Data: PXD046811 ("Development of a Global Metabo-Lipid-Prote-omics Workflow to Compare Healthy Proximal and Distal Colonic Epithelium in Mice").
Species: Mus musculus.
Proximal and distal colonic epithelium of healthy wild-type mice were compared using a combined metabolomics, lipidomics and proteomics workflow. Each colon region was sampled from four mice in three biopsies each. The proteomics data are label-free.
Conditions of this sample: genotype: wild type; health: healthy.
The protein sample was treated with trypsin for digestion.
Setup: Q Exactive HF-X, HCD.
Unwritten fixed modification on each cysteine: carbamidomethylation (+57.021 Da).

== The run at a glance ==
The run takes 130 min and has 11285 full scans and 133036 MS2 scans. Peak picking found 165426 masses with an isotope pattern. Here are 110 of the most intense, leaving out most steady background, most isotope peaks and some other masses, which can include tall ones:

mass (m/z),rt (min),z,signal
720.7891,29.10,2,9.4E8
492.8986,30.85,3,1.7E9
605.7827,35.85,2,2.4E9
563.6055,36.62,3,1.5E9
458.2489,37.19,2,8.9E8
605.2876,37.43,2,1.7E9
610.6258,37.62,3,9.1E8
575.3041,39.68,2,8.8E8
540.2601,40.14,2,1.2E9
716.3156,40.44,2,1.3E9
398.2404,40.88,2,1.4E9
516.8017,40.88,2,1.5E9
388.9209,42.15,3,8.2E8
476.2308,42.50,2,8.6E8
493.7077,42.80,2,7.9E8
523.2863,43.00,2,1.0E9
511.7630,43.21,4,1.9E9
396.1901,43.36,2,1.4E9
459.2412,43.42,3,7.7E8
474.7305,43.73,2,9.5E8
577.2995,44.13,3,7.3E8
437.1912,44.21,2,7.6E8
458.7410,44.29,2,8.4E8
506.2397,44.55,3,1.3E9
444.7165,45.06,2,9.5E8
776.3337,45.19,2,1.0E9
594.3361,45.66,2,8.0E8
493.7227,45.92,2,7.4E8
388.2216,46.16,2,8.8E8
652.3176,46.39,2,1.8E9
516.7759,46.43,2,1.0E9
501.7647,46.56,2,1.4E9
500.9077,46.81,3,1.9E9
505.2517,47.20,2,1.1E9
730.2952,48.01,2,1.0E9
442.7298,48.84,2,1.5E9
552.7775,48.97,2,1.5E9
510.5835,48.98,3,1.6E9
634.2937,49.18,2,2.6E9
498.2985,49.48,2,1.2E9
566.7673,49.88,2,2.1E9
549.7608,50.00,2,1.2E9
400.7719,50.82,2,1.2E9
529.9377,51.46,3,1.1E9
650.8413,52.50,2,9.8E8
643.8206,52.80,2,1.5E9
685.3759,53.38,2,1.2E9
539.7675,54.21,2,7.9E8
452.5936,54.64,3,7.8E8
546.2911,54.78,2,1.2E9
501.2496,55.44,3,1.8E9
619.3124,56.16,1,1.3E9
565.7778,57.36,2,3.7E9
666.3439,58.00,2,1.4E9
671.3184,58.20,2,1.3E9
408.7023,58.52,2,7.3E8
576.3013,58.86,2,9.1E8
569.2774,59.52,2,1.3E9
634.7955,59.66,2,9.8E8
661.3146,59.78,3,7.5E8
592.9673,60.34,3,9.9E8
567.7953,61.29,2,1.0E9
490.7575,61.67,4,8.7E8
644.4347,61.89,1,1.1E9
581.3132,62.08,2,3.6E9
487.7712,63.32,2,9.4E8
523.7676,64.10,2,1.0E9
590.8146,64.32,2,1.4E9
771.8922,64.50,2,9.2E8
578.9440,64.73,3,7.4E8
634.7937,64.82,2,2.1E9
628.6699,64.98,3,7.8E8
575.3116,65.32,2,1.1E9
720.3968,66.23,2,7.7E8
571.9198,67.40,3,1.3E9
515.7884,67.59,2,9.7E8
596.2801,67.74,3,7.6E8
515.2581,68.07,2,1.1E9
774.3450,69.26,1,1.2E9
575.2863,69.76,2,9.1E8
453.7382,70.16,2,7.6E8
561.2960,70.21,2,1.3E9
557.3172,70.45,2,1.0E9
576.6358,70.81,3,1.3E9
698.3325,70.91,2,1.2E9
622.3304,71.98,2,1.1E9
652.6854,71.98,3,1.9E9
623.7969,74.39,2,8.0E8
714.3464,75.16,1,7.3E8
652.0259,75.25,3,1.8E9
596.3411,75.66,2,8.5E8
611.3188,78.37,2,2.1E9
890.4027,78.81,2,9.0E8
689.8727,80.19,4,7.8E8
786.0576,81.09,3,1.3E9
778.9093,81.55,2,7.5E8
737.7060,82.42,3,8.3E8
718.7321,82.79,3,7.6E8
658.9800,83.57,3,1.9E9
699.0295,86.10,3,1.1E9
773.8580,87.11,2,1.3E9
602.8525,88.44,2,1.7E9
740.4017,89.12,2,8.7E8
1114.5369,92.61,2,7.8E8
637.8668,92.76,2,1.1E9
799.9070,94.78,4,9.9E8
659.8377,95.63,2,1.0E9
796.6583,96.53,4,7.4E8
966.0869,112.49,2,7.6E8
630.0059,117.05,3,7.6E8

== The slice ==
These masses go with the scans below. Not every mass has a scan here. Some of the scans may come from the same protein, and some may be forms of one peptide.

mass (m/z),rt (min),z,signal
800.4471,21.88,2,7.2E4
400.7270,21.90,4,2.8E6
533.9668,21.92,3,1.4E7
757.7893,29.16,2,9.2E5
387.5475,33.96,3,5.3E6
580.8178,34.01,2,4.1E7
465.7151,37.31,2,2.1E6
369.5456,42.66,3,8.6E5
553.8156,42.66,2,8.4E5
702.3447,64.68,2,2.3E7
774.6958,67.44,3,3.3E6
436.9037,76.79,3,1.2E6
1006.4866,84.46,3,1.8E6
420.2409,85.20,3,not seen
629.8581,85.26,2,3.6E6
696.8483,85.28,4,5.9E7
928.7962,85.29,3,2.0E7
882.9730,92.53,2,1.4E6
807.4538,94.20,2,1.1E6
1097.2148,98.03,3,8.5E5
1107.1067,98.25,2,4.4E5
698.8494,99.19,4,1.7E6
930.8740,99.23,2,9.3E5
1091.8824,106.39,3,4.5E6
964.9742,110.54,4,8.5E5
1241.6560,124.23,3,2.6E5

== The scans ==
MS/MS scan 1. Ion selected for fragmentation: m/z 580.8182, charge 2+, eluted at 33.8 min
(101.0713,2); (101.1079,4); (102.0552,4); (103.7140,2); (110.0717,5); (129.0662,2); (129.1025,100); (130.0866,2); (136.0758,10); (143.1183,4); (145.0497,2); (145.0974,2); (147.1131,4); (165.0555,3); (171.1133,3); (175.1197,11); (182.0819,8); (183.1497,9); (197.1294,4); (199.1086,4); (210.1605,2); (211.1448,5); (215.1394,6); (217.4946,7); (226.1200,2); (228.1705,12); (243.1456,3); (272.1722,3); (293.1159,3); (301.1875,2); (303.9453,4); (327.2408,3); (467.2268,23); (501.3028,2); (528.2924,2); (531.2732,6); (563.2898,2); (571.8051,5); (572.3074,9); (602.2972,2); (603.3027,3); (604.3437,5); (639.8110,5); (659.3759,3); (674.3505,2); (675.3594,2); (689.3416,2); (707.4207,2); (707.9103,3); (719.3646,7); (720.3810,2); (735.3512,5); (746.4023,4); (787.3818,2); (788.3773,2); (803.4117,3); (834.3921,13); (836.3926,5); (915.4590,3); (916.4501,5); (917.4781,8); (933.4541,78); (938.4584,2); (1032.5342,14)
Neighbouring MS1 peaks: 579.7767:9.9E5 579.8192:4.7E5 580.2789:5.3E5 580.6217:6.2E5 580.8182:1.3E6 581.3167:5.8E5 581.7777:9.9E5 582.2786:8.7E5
Sequence: KVVDDTNITR - 0.99
From: Keratin, type I cytoskeletal 18 (Krt18, P05784) (or a close relative)
Peak identities: y1 = 175.1197, y5 = 604.3437, y6 = 719.3646, y7 = 834.3921, y8 = 933.4541, y8++ = 467.2268, y9 = 1032.5342, b2 = 228.1705, b3 = 327.2408, y8-H2O = 915.4590, y8-NH3 = 916.4501, b2-H2O = 210.1605, b2-NH3 = 211.1448, a1 = 101.1079, p-H2O++ = 571.8051, p-NH3++ = 572.3074, internal-IT-H2O = 197.1294, internal-IT = 215.1394

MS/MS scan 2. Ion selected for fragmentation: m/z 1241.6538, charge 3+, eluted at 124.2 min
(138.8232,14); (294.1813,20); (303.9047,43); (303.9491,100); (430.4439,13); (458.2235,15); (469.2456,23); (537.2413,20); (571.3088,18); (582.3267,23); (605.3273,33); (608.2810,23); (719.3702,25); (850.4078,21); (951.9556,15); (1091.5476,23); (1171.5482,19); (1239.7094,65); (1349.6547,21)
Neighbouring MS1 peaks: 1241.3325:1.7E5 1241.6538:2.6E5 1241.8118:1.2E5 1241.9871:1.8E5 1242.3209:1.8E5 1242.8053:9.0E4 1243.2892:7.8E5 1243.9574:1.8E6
Sequence: NTLEILEQGKIPGSINIPLDEVGEALQMNPVDFK as its M+1 isotope - 0.50 or NTLEILEQGKIPGSINIPLDEVGEALQ[+0.9840]MNPVDFK - 0.05
A deamidated peptide is hard to tell from a heavier isotope of the unmodified one.
From: Thiosulfate sulfurtransferase/rhodanese-like domain-containing protein 3 (Tstd3, Q9D0B5), if the peptide is right
Peak identities, assuming the first: y2 = 294.1813, y5 = 605.3273, y6 = 719.3702, y7 = 850.4078, y9 = 1091.5476, b4 = 458.2235, b5 = 571.3088, b11 = 1239.7094, internal-PGSINI = 582.3267

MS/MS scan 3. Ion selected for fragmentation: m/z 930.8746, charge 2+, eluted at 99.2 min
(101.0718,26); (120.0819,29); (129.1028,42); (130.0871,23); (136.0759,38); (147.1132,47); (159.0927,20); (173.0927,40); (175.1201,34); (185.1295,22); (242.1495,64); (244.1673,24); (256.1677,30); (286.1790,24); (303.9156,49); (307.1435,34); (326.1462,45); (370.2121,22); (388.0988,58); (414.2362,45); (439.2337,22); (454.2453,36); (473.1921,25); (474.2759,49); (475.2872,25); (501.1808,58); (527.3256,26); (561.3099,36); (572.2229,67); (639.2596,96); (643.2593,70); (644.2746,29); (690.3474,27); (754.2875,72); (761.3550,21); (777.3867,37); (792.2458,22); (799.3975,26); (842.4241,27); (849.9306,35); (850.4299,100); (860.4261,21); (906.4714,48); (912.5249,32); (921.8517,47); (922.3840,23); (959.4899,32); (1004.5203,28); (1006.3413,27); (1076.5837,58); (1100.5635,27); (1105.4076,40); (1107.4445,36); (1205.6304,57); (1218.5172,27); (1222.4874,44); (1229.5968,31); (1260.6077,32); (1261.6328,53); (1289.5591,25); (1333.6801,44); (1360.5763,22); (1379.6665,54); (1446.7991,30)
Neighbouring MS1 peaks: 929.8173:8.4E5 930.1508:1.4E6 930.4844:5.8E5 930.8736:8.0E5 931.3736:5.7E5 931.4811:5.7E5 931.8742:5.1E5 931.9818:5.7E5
Sequence: no reliable match

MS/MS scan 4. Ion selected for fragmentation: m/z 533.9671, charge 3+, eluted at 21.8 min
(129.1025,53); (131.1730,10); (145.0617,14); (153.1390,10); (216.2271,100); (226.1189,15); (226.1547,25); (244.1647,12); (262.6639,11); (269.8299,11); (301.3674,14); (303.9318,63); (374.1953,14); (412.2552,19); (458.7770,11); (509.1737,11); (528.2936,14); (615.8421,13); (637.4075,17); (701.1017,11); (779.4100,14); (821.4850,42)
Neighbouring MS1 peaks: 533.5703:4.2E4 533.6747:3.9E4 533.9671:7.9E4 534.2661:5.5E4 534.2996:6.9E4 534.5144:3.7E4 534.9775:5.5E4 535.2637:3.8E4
Sequence: GSPKPSPQPSPKPAPK - 0.90
From: Leiomodin-1 (Lmod1, Q8BVA4)
Peak identities: y2 = 244.1647, y4 = 412.2552, y6 = 637.4075, y8 = 821.4850, y12++ = 615.8421, b2 = 145.0617, b8 = 779.4100, y1-H2O = 129.1025, y2-H2O = 226.1547, p-NH3+++ = 528.2936

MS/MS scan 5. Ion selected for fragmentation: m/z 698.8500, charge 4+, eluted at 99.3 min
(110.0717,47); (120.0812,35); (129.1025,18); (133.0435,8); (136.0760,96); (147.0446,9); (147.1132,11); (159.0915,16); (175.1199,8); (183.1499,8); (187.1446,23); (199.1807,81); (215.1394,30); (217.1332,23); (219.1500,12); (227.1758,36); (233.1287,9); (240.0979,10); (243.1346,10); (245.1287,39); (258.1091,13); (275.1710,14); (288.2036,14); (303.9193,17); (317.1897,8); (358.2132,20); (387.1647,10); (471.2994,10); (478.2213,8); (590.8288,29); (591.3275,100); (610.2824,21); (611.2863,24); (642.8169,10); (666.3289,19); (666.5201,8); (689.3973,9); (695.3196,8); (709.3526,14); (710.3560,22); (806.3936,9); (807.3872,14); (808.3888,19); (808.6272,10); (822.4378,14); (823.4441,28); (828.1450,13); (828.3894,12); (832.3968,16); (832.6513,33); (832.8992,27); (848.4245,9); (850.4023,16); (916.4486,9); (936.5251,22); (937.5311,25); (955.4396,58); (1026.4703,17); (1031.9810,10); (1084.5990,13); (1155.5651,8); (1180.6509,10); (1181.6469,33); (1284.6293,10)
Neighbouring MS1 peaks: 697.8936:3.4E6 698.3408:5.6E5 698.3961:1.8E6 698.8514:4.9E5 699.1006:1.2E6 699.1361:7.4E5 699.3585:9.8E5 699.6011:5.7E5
Sequence: LLEQFVCAHTGIIFHAPYTGVCMK - 0.90
From: Small ribosomal subunit protein mS40 (Mrps18b, Q99N84)
Peak identities: y1 = 147.1132, y6 = 695.3196, y8 = 955.4396, y8++ = 478.2213, y9 = 1026.4703, y16++ = 916.4486, y18++ = 1031.9810, b2 = 227.1758, y1-H2O = 129.1025, a2 = 199.1807, immonium H = 110.0717, immonium F = 120.0812, immonium C(cam) = 133.0435, immonium Y = 136.0760

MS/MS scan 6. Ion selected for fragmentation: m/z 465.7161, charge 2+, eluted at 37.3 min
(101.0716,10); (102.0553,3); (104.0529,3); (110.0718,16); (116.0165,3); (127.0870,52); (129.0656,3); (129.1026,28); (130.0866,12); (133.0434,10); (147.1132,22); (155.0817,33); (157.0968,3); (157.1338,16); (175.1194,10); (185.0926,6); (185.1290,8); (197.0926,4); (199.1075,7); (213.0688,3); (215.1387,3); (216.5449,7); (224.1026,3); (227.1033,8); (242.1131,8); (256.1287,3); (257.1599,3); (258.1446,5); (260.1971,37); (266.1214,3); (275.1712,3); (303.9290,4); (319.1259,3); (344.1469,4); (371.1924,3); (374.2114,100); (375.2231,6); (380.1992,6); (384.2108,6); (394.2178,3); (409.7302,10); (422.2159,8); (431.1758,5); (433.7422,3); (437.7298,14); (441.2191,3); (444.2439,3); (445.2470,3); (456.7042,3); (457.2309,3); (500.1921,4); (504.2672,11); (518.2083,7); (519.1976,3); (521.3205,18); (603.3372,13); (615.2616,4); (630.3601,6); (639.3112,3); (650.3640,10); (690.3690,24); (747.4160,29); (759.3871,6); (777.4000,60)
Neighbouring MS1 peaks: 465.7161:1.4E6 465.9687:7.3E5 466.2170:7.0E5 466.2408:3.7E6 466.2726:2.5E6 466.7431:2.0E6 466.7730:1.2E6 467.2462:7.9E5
Sequence: EVDSSHEK - 0.90
From: Biorientation of chromosomes in cell division protein 1-like 1 (Bod1l, E9Q6J5)
Peak identities: y1 = 147.1132, b3 = 344.1469, b4 = 431.1758, b5 = 518.2083, y1-H2O = 129.1026, y1-NH3 = 130.0866, y2-H2O = 258.1446, y4-NH3++ = 242.1131, b5-H2O = 500.1921, a1 = 102.0553, p-H2O++ = 456.7042, immonium H = 110.0718
Apparently also in the isolation window: GPSSVEDIK (2+), giving b2 = 155.0817, y2 = 260.1971, y3 = 375.2231, y4 = 504.2672, y5 = 603.3372, y6 = 690.3690, y7 = 777.4000

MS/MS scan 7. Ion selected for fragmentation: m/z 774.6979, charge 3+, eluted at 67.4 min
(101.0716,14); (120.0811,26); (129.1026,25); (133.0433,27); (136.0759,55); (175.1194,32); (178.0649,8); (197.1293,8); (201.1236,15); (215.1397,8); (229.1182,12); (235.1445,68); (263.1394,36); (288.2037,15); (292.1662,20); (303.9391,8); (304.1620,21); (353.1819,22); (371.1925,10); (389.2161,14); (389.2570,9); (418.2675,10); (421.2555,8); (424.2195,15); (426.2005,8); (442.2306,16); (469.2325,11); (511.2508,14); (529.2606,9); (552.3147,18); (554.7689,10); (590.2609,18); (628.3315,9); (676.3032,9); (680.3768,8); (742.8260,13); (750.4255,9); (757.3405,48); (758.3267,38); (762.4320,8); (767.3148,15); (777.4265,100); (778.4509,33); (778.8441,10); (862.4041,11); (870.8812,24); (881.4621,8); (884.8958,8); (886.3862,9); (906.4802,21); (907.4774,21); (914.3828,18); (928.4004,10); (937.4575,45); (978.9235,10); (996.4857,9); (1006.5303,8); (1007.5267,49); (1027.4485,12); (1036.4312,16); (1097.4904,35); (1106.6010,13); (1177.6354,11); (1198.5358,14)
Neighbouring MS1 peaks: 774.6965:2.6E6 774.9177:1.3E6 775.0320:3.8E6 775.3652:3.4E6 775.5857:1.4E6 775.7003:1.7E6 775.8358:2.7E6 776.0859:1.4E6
Sequence: YVYKPVMDQTCCPQYTIR - 0.99
From: Arginyl-tRNA--protein transferase 1 (Ate1, Q9Z2A5)
Peak identities: y1 = 175.1194, y2 = 288.2037, y4 = 552.3147, y5 = 680.3768, y6 = 777.4265, y6++ = 389.2161, y7 = 937.4575, y7++ = 469.2325, y8 = 1097.4904, y9 = 1198.5358, y14++ = 884.8958, b2 = 263.1394, b3 = 426.2005, b6 = 750.4255, b7 = 881.4621, b8 = 996.4857, a2 = 235.1445, internal-PV = 197.1293, internal-TI = 215.1397, internal-YK = 292.1662, immonium Q = 101.0716, immonium C(cam) = 133.0433, immonium Y = 136.0759
Apparently also in the isolation window: EIQAVTGNSQVFVR (2+), giving b3 = 371.1925, y3 = 421.2555, b4 = 442.2306, y8 = 906.4802, y9 = 1007.5267, y10 = 1106.6010, y11 = 1177.6354

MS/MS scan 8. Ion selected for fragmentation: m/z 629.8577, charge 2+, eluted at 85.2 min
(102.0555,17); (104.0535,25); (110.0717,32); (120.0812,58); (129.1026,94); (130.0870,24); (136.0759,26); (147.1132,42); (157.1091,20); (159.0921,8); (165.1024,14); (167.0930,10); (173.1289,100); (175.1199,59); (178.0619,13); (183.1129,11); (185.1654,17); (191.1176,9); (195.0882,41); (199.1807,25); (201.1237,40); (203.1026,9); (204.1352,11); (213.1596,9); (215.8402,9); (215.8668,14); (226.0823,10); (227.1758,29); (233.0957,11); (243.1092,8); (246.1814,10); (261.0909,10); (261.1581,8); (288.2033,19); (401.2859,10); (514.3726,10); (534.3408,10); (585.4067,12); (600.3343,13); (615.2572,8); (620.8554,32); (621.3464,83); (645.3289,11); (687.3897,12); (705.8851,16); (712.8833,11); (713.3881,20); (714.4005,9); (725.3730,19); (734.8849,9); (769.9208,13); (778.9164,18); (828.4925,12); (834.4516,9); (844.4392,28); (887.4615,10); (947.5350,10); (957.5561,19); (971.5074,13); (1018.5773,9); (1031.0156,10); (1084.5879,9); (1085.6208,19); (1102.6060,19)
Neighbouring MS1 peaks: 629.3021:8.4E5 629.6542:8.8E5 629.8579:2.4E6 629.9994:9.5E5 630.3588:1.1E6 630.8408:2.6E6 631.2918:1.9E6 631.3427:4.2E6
Sequence: RPGWVEVFIR - 0.90
From: Mitochondrial antiviral-signaling protein (Mavs, Q8VCF0)
Peak identities: y1 = 175.1199, y2 = 288.2033, y4 = 534.3408, y9 = 1102.6060, b6 = 725.3730, b8 = 971.5074, b9 = 1084.5879, y1-H2O = 157.1091, p-H2O++ = 620.8554, p-NH3++ = 621.3464, immonium E = 102.0555, immonium F = 120.0812, immonium W = 159.0921
Apparently also in the isolation window: SLMEQDVKENEALLLR (3+), giving b2 = 201.1237, y3 = 401.2859, y4 = 514.3726, y5 = 585.4067, y7 = 828.4925

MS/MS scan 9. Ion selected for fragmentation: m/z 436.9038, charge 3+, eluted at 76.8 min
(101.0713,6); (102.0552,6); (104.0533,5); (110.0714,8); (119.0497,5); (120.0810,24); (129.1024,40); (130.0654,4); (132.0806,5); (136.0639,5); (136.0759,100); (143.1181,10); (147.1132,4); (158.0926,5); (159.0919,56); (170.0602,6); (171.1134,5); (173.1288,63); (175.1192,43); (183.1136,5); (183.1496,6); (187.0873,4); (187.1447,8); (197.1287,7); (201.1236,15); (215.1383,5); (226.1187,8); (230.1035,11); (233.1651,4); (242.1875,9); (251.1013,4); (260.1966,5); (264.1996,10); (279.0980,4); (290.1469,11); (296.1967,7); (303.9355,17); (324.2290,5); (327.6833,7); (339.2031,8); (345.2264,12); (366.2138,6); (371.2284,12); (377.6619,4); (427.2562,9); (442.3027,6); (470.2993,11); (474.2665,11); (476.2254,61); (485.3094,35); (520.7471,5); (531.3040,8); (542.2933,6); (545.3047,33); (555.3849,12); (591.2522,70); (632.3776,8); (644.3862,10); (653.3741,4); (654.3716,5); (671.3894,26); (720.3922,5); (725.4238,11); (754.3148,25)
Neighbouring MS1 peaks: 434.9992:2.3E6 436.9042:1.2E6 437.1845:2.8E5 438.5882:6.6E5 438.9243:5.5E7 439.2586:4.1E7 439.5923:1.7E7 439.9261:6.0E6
Sequence: IKLTVYDWDR - 0.99
From: Myoferlin (Myof, Q69ZN7)
Peak identities: y1 = 175.1192, y2 = 290.1469, y3 = 476.2254, y4 = 591.2522, y5 = 754.3148, y5++ = 377.6619, b2 = 242.1875, b5 = 555.3849, y1-NH3 = 158.0926, y3-NH3++ = 230.1035, internal-TV-CO = 173.1288, internal-TV-H2O = 183.1136, internal-LT-CO = 187.1447, internal-LT-H2O = 197.1287, internal-TV = 201.1236, internal-LT = 215.1383, internal-YD-CO = 251.1013, internal-YD = 279.0980, internal-KLTV = 442.3027, immonium Y = 136.0759, immonium W = 159.0919

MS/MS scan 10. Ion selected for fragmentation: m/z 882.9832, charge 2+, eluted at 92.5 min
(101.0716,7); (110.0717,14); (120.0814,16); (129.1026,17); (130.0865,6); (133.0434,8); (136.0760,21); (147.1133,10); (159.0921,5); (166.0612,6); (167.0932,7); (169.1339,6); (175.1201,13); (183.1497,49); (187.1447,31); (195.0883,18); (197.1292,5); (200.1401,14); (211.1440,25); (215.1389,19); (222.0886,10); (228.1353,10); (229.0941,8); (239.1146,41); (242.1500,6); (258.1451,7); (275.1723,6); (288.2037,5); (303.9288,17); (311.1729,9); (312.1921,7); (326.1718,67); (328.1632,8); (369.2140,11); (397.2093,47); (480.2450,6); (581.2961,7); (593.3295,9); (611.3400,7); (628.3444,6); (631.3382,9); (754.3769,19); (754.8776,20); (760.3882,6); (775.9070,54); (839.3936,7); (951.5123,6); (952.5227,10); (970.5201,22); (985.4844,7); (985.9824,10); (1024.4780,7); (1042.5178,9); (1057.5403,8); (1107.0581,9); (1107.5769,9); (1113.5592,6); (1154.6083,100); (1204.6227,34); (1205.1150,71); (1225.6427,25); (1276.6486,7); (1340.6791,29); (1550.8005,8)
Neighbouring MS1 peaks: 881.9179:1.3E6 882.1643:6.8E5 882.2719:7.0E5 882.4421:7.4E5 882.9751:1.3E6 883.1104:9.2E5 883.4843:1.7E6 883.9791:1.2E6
Sequence: TLPIDAPSPLENLEQK - 0.90
From: Microtubule-associated protein 4 (Map4, P27546)
Peak identities: y1 = 147.1133, y2 = 275.1723, y5 = 631.3382, y6 = 760.3882, y8 = 970.5201, y9 = 1057.5403, y10 = 1154.6083, y11 = 1225.6427, y12 = 1340.6791, y14 = 1550.8005, y14++ = 775.9070, b2 = 215.1389, b3 = 312.1921, b6 = 611.3400, y1-H2O = 129.1026, y1-NH3 = 130.0865, y2-NH3 = 258.1451, y8-H2O = 952.5227, b2-H2O = 197.1292, b6-H2O = 593.3295, a2 = 187.1447, internal-PID = 326.1718, internal-PIDA = 397.2093, internal-PIDAPS = 581.2961, immonium Q = 101.0716

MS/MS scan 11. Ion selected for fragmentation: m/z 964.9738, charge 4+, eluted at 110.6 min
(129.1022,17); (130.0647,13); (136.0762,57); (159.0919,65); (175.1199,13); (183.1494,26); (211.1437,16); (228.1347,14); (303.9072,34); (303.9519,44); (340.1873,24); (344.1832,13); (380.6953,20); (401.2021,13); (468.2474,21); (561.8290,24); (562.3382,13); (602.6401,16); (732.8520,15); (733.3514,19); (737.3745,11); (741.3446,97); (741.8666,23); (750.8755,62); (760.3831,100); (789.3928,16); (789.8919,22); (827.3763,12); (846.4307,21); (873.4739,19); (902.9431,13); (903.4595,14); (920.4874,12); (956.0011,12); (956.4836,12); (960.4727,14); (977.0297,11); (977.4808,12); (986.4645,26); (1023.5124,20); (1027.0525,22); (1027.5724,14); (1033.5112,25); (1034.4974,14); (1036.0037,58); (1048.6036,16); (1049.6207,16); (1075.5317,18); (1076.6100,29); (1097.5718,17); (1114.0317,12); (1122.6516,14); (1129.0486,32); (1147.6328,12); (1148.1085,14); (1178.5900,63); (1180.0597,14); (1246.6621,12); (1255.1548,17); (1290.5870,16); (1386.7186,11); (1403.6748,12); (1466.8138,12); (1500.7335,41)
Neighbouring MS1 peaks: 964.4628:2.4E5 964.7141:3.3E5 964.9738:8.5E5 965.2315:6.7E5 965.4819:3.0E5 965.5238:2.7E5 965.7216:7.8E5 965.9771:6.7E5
Sequence: YKGQYRPSDLLCPETYVWVPIEQCLPSLDNSK as its M+1 isotope - 0.90
From: Arginyl-tRNA--protein transferase 1 (Ate1, Q9Z2A5)
Peak identities: y7 = 760.3831, y7++ = 380.6953, y8 = 873.4739, y9 = 1033.5112, y11 = 1290.5870, y12 = 1403.6748, y13 = 1500.7335, y13++ = 750.8755, b13++ = 789.8919, b16++ = 986.4645, b17++ = 1036.0037, b18++ = 1129.0486, b19++ = 1178.5900, y1-H2O = 129.1022, y13-H2O++ = 741.8666, b12-NH3++ = 732.8520, b16-H2O++ = 977.4808, p-NH3++++ = 960.4727, internal-PI-CO = 183.1494, internal-PI = 211.1437, internal-PIE = 340.1873, internal-PIEQ = 468.2474, immonium Y = 136.0762, immonium W = 159.0919, b12-NH3++ isotope = 733.3514

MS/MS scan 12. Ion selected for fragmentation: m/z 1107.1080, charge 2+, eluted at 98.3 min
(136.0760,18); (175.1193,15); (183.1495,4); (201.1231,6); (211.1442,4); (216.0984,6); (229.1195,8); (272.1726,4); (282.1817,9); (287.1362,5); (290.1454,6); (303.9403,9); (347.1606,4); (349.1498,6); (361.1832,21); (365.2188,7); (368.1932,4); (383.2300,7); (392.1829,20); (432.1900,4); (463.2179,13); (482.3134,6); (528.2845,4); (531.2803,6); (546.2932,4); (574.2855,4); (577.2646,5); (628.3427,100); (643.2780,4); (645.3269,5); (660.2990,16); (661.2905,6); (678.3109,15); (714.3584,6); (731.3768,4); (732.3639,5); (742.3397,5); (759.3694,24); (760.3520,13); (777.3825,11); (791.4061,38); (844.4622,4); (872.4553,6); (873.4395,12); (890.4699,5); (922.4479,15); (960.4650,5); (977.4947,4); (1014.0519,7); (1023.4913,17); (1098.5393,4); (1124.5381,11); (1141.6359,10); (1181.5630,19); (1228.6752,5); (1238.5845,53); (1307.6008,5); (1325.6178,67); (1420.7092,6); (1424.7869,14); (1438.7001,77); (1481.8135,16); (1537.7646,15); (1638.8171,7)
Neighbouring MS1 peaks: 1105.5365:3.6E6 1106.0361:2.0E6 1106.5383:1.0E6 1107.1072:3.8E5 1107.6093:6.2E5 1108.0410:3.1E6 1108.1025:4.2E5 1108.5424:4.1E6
Sequence: SVPIATYGPVSPTVSFQPLPR - 0.70
From: Mitochondrial antiviral-signaling protein (Mavs, Q8VCF0), if the peptide is right
Peak identities: y1 = 175.1193, y2 = 272.1726, y4 = 482.3134, y7 = 844.4622, y10 = 1141.6359, y11 = 1228.6752, y13 = 1424.7869, y14 = 1481.8135, y19++ = 1014.0519, immonium Y = 136.0760

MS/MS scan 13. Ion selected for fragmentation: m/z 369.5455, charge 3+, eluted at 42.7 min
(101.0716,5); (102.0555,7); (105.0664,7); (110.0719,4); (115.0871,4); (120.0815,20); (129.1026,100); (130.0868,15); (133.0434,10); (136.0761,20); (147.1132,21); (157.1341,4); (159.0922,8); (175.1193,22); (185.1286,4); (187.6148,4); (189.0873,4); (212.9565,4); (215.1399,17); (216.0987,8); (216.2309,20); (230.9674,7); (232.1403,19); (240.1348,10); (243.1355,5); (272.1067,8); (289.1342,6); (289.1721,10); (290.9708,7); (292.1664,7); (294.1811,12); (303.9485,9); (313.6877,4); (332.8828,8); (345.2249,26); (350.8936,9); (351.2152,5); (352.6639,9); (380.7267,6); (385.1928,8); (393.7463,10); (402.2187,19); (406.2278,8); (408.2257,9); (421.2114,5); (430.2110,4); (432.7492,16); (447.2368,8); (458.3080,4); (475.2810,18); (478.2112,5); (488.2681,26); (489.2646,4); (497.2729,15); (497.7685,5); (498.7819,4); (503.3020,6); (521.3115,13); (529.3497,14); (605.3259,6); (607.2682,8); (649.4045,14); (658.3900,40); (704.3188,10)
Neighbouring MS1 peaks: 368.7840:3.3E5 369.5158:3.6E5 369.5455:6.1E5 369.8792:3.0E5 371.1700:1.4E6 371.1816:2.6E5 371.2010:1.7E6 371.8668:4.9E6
Sequence: IESQKLNFK - 0.99
From: Microtubule-associated protein 4 (Map4, P27546)
Peak identities: y1 = 147.1132, y2 = 294.1811, y3 = 408.2257, y4 = 521.3115, y5 = 649.4045, y7++ = 432.7492, y8++ = 497.2729, b2 = 243.1355, y1-H2O = 129.1026, y1-NH3 = 130.0868, y4-H2O = 503.3020, y6-NH3++ = 380.7267, y8-H2O++ = 488.2681, a2 = 215.1399, immonium Q = 101.0716, immonium E = 102.0555, immonium F = 120.0815

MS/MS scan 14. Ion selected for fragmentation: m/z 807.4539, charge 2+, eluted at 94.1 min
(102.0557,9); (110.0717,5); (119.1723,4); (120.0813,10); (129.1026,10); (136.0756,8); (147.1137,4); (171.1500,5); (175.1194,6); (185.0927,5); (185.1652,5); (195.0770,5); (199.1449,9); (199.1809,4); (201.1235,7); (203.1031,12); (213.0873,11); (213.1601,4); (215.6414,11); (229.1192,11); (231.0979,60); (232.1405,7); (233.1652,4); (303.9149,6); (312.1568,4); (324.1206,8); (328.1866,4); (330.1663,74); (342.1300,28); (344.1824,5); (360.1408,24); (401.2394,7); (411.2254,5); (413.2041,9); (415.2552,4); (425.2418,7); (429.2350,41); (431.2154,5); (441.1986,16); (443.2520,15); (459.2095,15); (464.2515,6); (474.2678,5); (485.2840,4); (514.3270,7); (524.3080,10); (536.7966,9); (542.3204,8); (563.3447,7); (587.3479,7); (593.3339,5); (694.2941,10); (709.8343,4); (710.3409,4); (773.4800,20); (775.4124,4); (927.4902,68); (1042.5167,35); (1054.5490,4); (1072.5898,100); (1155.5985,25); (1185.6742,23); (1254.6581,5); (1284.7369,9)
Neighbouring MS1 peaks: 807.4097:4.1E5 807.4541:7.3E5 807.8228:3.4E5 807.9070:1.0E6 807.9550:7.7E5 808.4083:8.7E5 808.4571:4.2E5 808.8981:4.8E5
Sequence: TEVVLPSDPITTLTK - 0.99
From: Microtubule-associated protein 4 (Map4, P27546)
Peak identities: y1 = 147.1137, y5 = 563.3447, y7 = 773.4800, y10 = 1072.5898, y10++ = 536.7966, y11 = 1185.6742, y11++ = 593.3339, y12 = 1284.7369, b2 = 231.0979, b3 = 330.1663, b4 = 429.2350, b5 = 542.3204, y1-H2O = 129.1026, b2-H2O = 213.0873, b3-H2O = 312.1568, b4-H2O = 411.2254, b5-H2O = 524.3080, a2 = 203.1031, a4 = 401.2394, a5 = 514.3270, internal-VV-CO = 171.1500, internal-PS = 185.0927, internal-VL-CO = 185.1652, internal-VV = 199.1449, internal-EV-CO = 201.1235, internal-VL = 213.1601, internal-EV = 229.1192, internal-EVV = 328.1866, internal-LPSD = 413.2041, immonium E = 102.0557

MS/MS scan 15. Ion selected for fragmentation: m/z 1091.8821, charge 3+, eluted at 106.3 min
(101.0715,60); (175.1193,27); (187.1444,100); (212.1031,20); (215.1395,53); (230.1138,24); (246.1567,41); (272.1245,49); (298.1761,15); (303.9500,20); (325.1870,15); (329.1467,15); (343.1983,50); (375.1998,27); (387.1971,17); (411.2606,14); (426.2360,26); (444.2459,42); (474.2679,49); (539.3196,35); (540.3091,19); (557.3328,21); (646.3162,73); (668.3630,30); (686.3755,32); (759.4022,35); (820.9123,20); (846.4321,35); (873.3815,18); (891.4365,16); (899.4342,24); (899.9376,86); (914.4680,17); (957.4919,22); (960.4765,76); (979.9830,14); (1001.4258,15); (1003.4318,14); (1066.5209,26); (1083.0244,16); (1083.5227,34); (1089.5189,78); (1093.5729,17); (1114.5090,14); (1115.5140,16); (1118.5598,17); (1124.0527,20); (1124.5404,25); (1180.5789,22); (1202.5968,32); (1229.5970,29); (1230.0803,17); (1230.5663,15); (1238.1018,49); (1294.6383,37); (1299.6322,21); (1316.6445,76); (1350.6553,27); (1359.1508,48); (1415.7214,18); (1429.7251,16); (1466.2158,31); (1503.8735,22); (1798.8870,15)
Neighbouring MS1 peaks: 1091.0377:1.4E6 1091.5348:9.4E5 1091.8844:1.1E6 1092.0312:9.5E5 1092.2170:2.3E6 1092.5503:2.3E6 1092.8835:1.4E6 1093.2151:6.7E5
Sequence: TLQTLEIDLDSMKNQNINLENSLGDVEAR - 0.99
From: Keratin, type I cytoskeletal 18 (Krt18, P05784) (or a close relative)
Peak identities: y1 = 175.1193, y2 = 246.1567, y3 = 375.1998, y4 = 474.2679, y6 = 646.3162, y7 = 759.4022, y8 = 846.4321, y9 = 960.4765, y10 = 1089.5189, y11 = 1202.5968, y12 = 1316.6445, y13 = 1429.7251, y17++ = 957.4919, y19++ = 1066.5209, y21++ = 1180.5789, y22++ = 1238.1018, y23++ = 1294.6383, y24++ = 1359.1508, y26++ = 1466.2158, b2 = 215.1395, b3 = 343.1983, b4 = 444.2459, b5 = 557.3328, b6 = 686.3755, y12-NH3 = 1299.6322, y20-NH3++ = 1115.5140, y24-NH3++ = 1350.6553, b3-H2O = 325.1870, b4-H2O = 426.2360, b5-H2O = 539.3196, b5-NH3 = 540.3091, b6-H2O = 668.3630, a2 = 187.1444, internal-QT-H2O = 212.1031, internal-QT = 230.1138, internal-GDV = 272.1245, immonium Q = 101.0715

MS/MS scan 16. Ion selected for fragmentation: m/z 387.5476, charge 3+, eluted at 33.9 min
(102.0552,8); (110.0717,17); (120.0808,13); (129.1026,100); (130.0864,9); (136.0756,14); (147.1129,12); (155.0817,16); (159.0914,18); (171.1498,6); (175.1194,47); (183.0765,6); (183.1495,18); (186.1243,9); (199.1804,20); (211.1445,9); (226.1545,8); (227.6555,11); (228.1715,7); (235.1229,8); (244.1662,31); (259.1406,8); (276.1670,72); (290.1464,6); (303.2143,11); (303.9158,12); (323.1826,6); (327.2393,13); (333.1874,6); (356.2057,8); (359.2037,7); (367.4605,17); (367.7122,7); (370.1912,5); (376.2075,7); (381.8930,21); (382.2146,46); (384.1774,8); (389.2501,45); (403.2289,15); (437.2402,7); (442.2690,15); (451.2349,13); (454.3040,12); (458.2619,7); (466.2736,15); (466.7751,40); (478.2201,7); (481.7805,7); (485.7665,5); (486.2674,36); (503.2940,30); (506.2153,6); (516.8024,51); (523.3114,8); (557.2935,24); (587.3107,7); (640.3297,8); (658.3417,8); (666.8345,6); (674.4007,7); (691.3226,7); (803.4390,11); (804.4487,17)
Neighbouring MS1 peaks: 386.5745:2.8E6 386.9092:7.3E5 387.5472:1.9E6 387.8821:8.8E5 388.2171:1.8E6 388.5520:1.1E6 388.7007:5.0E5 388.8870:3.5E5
The same neutral mass as scan 1, in a different charge state and at about the same time. Recurring here: scan 1's b2, b3 and y1.
Sequence: KVVDDTNITR - 0.99
From: Keratin, type I cytoskeletal 18 (Krt18, P05784) (or a close relative)
Peak identities: y1 = 175.1194, y2 = 276.1670, y3 = 389.2501, y4 = 503.2940, b2 = 228.1715, b3 = 327.2393, b4 = 442.2690, b5 = 557.2935, b6 = 658.3417, y2-NH3 = 259.1406, y3-H2O++ = 186.1243, y4-NH3 = 486.2674, y5-NH3 = 587.3107, b2-NH3 = 211.1445, b6-H2O = 640.3297

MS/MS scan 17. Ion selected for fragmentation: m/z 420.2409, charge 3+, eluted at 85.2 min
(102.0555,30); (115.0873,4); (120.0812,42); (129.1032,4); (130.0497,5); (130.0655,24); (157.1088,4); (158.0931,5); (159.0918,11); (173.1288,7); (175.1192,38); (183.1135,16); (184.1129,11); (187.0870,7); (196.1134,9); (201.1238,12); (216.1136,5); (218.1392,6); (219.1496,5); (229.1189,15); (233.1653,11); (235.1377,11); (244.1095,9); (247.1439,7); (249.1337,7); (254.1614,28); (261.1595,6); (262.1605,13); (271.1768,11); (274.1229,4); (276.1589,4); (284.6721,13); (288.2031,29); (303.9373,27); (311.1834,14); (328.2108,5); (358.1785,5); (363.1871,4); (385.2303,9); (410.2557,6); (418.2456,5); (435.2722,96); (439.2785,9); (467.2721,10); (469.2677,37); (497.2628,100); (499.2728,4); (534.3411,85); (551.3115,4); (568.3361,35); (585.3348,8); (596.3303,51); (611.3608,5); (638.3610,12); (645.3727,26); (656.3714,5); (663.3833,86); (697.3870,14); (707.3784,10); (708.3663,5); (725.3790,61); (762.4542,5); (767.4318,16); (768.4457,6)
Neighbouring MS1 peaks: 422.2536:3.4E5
Same neutral mass as scan 8, at another charge and at about the same time. Recurring here: scan 8's b6, y1, y2 and y4.
Sequence: RPGWVEVFIR - 0.99
From: Mitochondrial antiviral-signaling protein (Mavs, Q8VCF0)
Peak identities: y1 = 175.1192, y2 = 288.2031, y3 = 435.2722, y3++ = 218.1392, y4 = 534.3411, y5 = 663.3833, y6 = 762.4542, b2 = 254.1614, b3 = 311.1834, b4 = 497.2628, b4++ = 249.1337, b5 = 596.3303, b6 = 725.3790, b6++ = 363.1871, y1-H2O = 157.1088, y1-NH3 = 158.0931, y2-NH3 = 271.1768, y3-NH3 = 418.2456, y5-H2O = 645.3727, a4 = 469.2677, a5 = 568.3361, internal-VE-CO = 201.1238, internal-GW-CO = 216.1136, internal-VF-CO = 219.1496, internal-VE = 229.1189, internal-FI-CO = 233.1653, internal-GW = 244.1095, internal-VF = 247.1439, internal-FI = 261.1595, immonium E = 102.0555, immonium F = 120.0812, immonium W = 159.0918

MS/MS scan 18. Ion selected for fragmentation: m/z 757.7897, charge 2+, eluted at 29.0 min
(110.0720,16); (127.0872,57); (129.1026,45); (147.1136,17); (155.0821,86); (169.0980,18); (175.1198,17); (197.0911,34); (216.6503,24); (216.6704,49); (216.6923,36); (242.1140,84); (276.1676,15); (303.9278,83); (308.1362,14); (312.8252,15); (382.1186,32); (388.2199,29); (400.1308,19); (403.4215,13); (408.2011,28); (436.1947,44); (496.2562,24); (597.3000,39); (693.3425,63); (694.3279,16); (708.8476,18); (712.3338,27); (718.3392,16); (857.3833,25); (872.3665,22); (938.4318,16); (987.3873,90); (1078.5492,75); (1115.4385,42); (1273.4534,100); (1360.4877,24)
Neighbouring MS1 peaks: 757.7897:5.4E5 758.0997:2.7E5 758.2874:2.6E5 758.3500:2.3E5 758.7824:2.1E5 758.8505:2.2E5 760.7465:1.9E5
Sequence: unidentified

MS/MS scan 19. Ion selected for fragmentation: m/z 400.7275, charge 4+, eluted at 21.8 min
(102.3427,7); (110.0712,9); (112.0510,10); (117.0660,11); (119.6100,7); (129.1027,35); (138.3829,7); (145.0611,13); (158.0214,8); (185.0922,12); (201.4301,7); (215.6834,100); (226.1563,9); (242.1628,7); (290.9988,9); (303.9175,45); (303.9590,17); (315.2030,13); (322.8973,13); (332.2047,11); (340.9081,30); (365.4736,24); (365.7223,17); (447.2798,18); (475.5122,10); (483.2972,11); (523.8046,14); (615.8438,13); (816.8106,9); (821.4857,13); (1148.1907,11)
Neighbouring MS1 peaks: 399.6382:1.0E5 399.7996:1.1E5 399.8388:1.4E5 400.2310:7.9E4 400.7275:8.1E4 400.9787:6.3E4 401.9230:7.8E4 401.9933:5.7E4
Same neutral mass as scan 4, at another charge and at about the same time. Shared peaks include scan 4's b2, y8 and y12++.
Sequence: GSPKPSPQPSPKPAPK - 0.90
From: Leiomodin-1 (Lmod1, Q8BVA4)
Peak identities: y3 = 315.2030, y8 = 821.4857, y10++ = 523.8046, y12++ = 615.8438, b2 = 145.0611, y1-H2O = 129.1027, y2-H2O = 226.1563, a2 = 117.0660

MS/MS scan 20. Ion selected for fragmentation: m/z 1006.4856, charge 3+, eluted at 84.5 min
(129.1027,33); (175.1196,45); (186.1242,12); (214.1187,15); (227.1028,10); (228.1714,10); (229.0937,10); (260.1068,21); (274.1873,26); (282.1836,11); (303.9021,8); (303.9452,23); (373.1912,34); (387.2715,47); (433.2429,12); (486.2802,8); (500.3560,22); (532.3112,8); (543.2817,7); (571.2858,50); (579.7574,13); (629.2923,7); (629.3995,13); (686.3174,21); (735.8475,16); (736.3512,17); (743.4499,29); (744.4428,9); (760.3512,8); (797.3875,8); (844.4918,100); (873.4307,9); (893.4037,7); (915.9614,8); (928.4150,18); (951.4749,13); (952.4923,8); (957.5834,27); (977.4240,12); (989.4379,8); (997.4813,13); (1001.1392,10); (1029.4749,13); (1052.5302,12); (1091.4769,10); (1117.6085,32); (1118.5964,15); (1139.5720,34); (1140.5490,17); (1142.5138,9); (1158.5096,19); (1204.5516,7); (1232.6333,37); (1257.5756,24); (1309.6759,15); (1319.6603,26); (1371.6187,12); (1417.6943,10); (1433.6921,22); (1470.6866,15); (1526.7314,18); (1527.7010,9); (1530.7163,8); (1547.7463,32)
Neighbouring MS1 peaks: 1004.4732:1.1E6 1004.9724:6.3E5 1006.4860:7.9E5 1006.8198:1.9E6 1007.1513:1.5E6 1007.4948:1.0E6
Sequence: VKNNDPEMTEVNVNNSDCITNEILVR - 0.99
From: Leiomodin-1 (Lmod1, Q8BVA4)
Peak identities: y1 = 175.1196, y2 = 274.1873, y3 = 387.2715, y4 = 500.3560, y5 = 629.3995, y6 = 743.4499, y7 = 844.4918, y8 = 957.5834, y9 = 1117.6085, y10 = 1232.6333, y11 = 1319.6603, y12 = 1433.6921, y13 = 1547.7463, b2 = 228.1714, b5 = 571.2858, b7 = 797.3875, b8 = 928.4150, b9 = 1029.4749, b10 = 1158.5096, b10++ = 579.7574, b11 = 1257.5756, b11++ = 629.2923, b12 = 1371.6187, b12++ = 686.3174, b13 = 1470.6866, b13++ = 735.8475, b16++ = 893.4037, y13-NH3 = 1530.7163, internal-VN-CO = 186.1242, internal-VN = 214.1187, internal-PE = 227.1028, internal-NN = 229.0937, b13++ isotope = 736.3512

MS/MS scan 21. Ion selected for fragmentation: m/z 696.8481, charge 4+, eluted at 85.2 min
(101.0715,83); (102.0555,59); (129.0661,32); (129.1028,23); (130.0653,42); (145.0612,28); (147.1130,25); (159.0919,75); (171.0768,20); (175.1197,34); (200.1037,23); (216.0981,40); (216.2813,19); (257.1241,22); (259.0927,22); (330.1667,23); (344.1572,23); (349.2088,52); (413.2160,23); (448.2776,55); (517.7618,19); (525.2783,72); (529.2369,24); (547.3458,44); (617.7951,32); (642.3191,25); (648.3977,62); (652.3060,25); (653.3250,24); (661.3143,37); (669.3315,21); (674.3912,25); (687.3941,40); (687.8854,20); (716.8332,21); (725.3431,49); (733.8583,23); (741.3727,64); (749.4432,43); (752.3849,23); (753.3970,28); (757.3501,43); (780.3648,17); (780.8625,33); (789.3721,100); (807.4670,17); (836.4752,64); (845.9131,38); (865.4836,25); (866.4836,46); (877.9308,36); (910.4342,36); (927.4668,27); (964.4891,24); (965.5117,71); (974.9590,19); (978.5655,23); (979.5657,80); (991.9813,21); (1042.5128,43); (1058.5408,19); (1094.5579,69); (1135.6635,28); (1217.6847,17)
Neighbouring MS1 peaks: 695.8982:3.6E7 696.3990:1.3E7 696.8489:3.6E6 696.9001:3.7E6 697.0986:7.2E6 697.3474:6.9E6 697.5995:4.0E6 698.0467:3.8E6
Sequence: NREELDKYWSQQIEESTTVVTTK - 0.99
From: Keratin, type I cytoskeletal 18 (Krt18, P05784) (or a close relative)
Peak identities: y1 = 147.1130, y3 = 349.2088, y4 = 448.2776, y5 = 547.3458, y6 = 648.3977, y7 = 749.4432, y8 = 836.4752, y9 = 965.5117, y10 = 1094.5579, b4 = 529.2369, b5 = 642.3191, b6 = 757.3501, b9++ = 617.7951, b10++ = 661.3143, b11++ = 725.3431, b12++ = 789.3721, b13++ = 845.9131, b14++ = 910.4342, b15++ = 974.9590, y1-H2O = 129.1028, b10-H2O++ = 652.3060, b11-NH3++ = 716.8332, b12-H2O++ = 780.3648, b12-NH3++ = 780.8625, internal-SQ = 216.0981, internal-QQ = 257.1241, internal-EE = 259.0927, internal-SQQ = 344.1572, immonium Q = 101.0715, immonium E = 102.0555, immonium W = 159.0919

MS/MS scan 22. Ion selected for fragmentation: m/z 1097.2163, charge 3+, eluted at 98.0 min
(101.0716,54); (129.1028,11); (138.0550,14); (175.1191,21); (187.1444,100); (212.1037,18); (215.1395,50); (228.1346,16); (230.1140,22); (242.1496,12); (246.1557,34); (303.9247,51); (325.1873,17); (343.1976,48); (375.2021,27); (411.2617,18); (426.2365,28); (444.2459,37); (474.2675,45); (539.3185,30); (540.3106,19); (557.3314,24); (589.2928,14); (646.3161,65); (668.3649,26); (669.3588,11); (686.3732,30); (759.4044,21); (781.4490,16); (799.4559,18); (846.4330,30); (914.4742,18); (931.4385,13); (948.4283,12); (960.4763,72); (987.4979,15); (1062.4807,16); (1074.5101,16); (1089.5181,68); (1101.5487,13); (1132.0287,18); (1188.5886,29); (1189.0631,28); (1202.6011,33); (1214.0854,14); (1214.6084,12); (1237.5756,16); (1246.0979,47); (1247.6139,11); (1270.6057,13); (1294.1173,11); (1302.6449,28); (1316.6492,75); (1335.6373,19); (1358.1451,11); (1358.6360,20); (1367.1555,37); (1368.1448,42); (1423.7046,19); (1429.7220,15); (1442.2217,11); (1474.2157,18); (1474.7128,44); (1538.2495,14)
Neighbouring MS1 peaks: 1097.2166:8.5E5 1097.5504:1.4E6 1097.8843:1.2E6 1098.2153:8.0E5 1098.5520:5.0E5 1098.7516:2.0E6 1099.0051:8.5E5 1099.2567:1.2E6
Relative to scan 15, the neutral mass is about 16.00 Da heavier. Recurring here: scan 15's y6, y7, y8, y9, y10, y11, y12 and y13. Moved by the same mass, divided by the ion's charge: scan 15's y19++ to 1074.5101, y21++ to 1188.5886, y22++ to 1246.0979, y23++ to 1302.6449, y24++ to 1367.1555.
Sequence: TLQTLEIDLDSM[+15.9949]KNQNINLENSLGDVEAR - 0.99
From: Keratin, type I cytoskeletal 18 (Krt18, P05784) (or a close relative)
Peak identities: y1 = 175.1191, y2 = 246.1557, y3 = 375.2021, y4 = 474.2675, y5 = 589.2928, y6 = 646.3161, y7 = 759.4044, y8 = 846.4330, y9 = 960.4763, y10 = 1089.5181, y11 = 1202.6011, y12 = 1316.6492, y13 = 1429.7220, y19++ = 1074.5101, y20++ = 1132.0287, y21++ = 1188.5886, y22++ = 1246.0979, y23++ = 1302.6449, y24++ = 1367.1555, y25++ = 1423.7046, y26++ = 1474.2157, y27++ = 1538.2495, b2 = 215.1395, b3 = 343.1976, b4 = 444.2459, b5 = 557.3314, b6 = 686.3732, b7 = 799.4559, b8 = 914.4742, b17++ = 987.4979, y22-NH3++ = 1237.5756, y23-NH3++ = 1294.1173, y24-H2O++ = 1358.1451, y26-CH4SO++ = 1442.2217, b3-H2O = 325.1873, b4-H2O = 426.2365, b5-H2O = 539.3185, b5-NH3 = 540.3106, b6-H2O = 668.3649, b7-H2O = 781.4490, b12-H2O = 1358.6360, b21-NH3++ = 1214.0854, a2 = 187.1444, internal-QT-H2O = 212.1037, internal-NI = 228.1346, internal-QT = 230.1140, internal-LQ = 242.1496, immonium Q = 101.0716, y26++ isotope = 1474.7128

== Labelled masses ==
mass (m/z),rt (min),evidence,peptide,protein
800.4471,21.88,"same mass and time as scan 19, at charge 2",GSPKPSPQPSPKPAPK,Lmod1
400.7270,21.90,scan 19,GSPKPSPQPSPKPAPK,Lmod1
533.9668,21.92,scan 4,GSPKPSPQPSPKPAPK,Lmod1
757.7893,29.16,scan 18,unassigned,-
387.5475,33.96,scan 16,KVVDDTNITR,Krt18 (or a close relative)
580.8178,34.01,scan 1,KVVDDTNITR,Krt18 (or a close relative)
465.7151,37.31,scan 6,EVDSSHEK,Bod1l
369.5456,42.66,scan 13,IESQKLNFK,Map4
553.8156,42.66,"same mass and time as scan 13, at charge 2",IESQKLNFK,Map4
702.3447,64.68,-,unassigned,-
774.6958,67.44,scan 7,YVYKPVMDQTCCPQYTIR,Ate1
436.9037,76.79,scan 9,IKLTVYDWDR,Myof
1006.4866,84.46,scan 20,VKNNDPEMTEVNVNNSDCITNEILVR,Lmod1
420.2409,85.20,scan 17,RPGWVEVFIR,Mavs
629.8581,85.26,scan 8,RPGWVEVFIR,Mavs
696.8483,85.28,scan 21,NREELDKYWSQQIEESTTVVTTK,Krt18 (or a close relative)
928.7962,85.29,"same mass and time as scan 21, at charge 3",NREELDKYWSQQIEESTTVVTTK,Krt18 (or a close relative)
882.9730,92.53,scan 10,TLPIDAPSPLENLEQK,Map4
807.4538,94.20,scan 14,TEVVLPSDPITTLTK,Map4
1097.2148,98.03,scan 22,TLQTLEIDLDSM[+15.9949]KNQNINLENSLGDVEAR,Krt18 (or a close relative)
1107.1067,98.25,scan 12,SVPIATYGPVSPTVSFQPLPR (uncertain),"Mavs, if the peptide is right"
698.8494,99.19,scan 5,LLEQFVCAHTGIIFHAPYTGVCMK,Mrps18b
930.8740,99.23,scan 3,unassigned,-
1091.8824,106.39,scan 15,TLQTLEIDLDSMKNQNINLENSLGDVEAR,Krt18 (or a close relative)
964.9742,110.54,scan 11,YKGQYRPSDLLCPETYVWVPIEQCLPSLDNSK as its M+1 isotope,Ate1
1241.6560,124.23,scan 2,NTLEILEQGKIPGSINIPLDEVGEALQMNPVDFK as its M+1 isotope (uncertain),"Tstd3, if the peptide is right"

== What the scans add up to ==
- Scans 1, 15, 16, 21 and 22: 3 peptides of Keratin, type I cytoskeletal 18 (Krt18, P05784). These scans cover residues 180-189, 256-278 and 295-323 of its 423 residues.
- Scans 4, 19 and 20: 2 peptides of Leiomodin-1 (Lmod1, Q8BVA4). These scans cover residues 320-345 and 502-517 of its 595 residues.
- Scans 7 and 11: 2 peptides of Arginyl-tRNA--protein transferase 1 (Ate1, Q9Z2A5). These scans cover residues 61-78 and 416-447 of its 516 residues.
- Scans 10, 13 and 14: 3 peptides of Microtubule-associated protein 4 (Map4, P27546). These scans cover residues 416-430, 610-625 and 1029-1037 of its 1125 residues.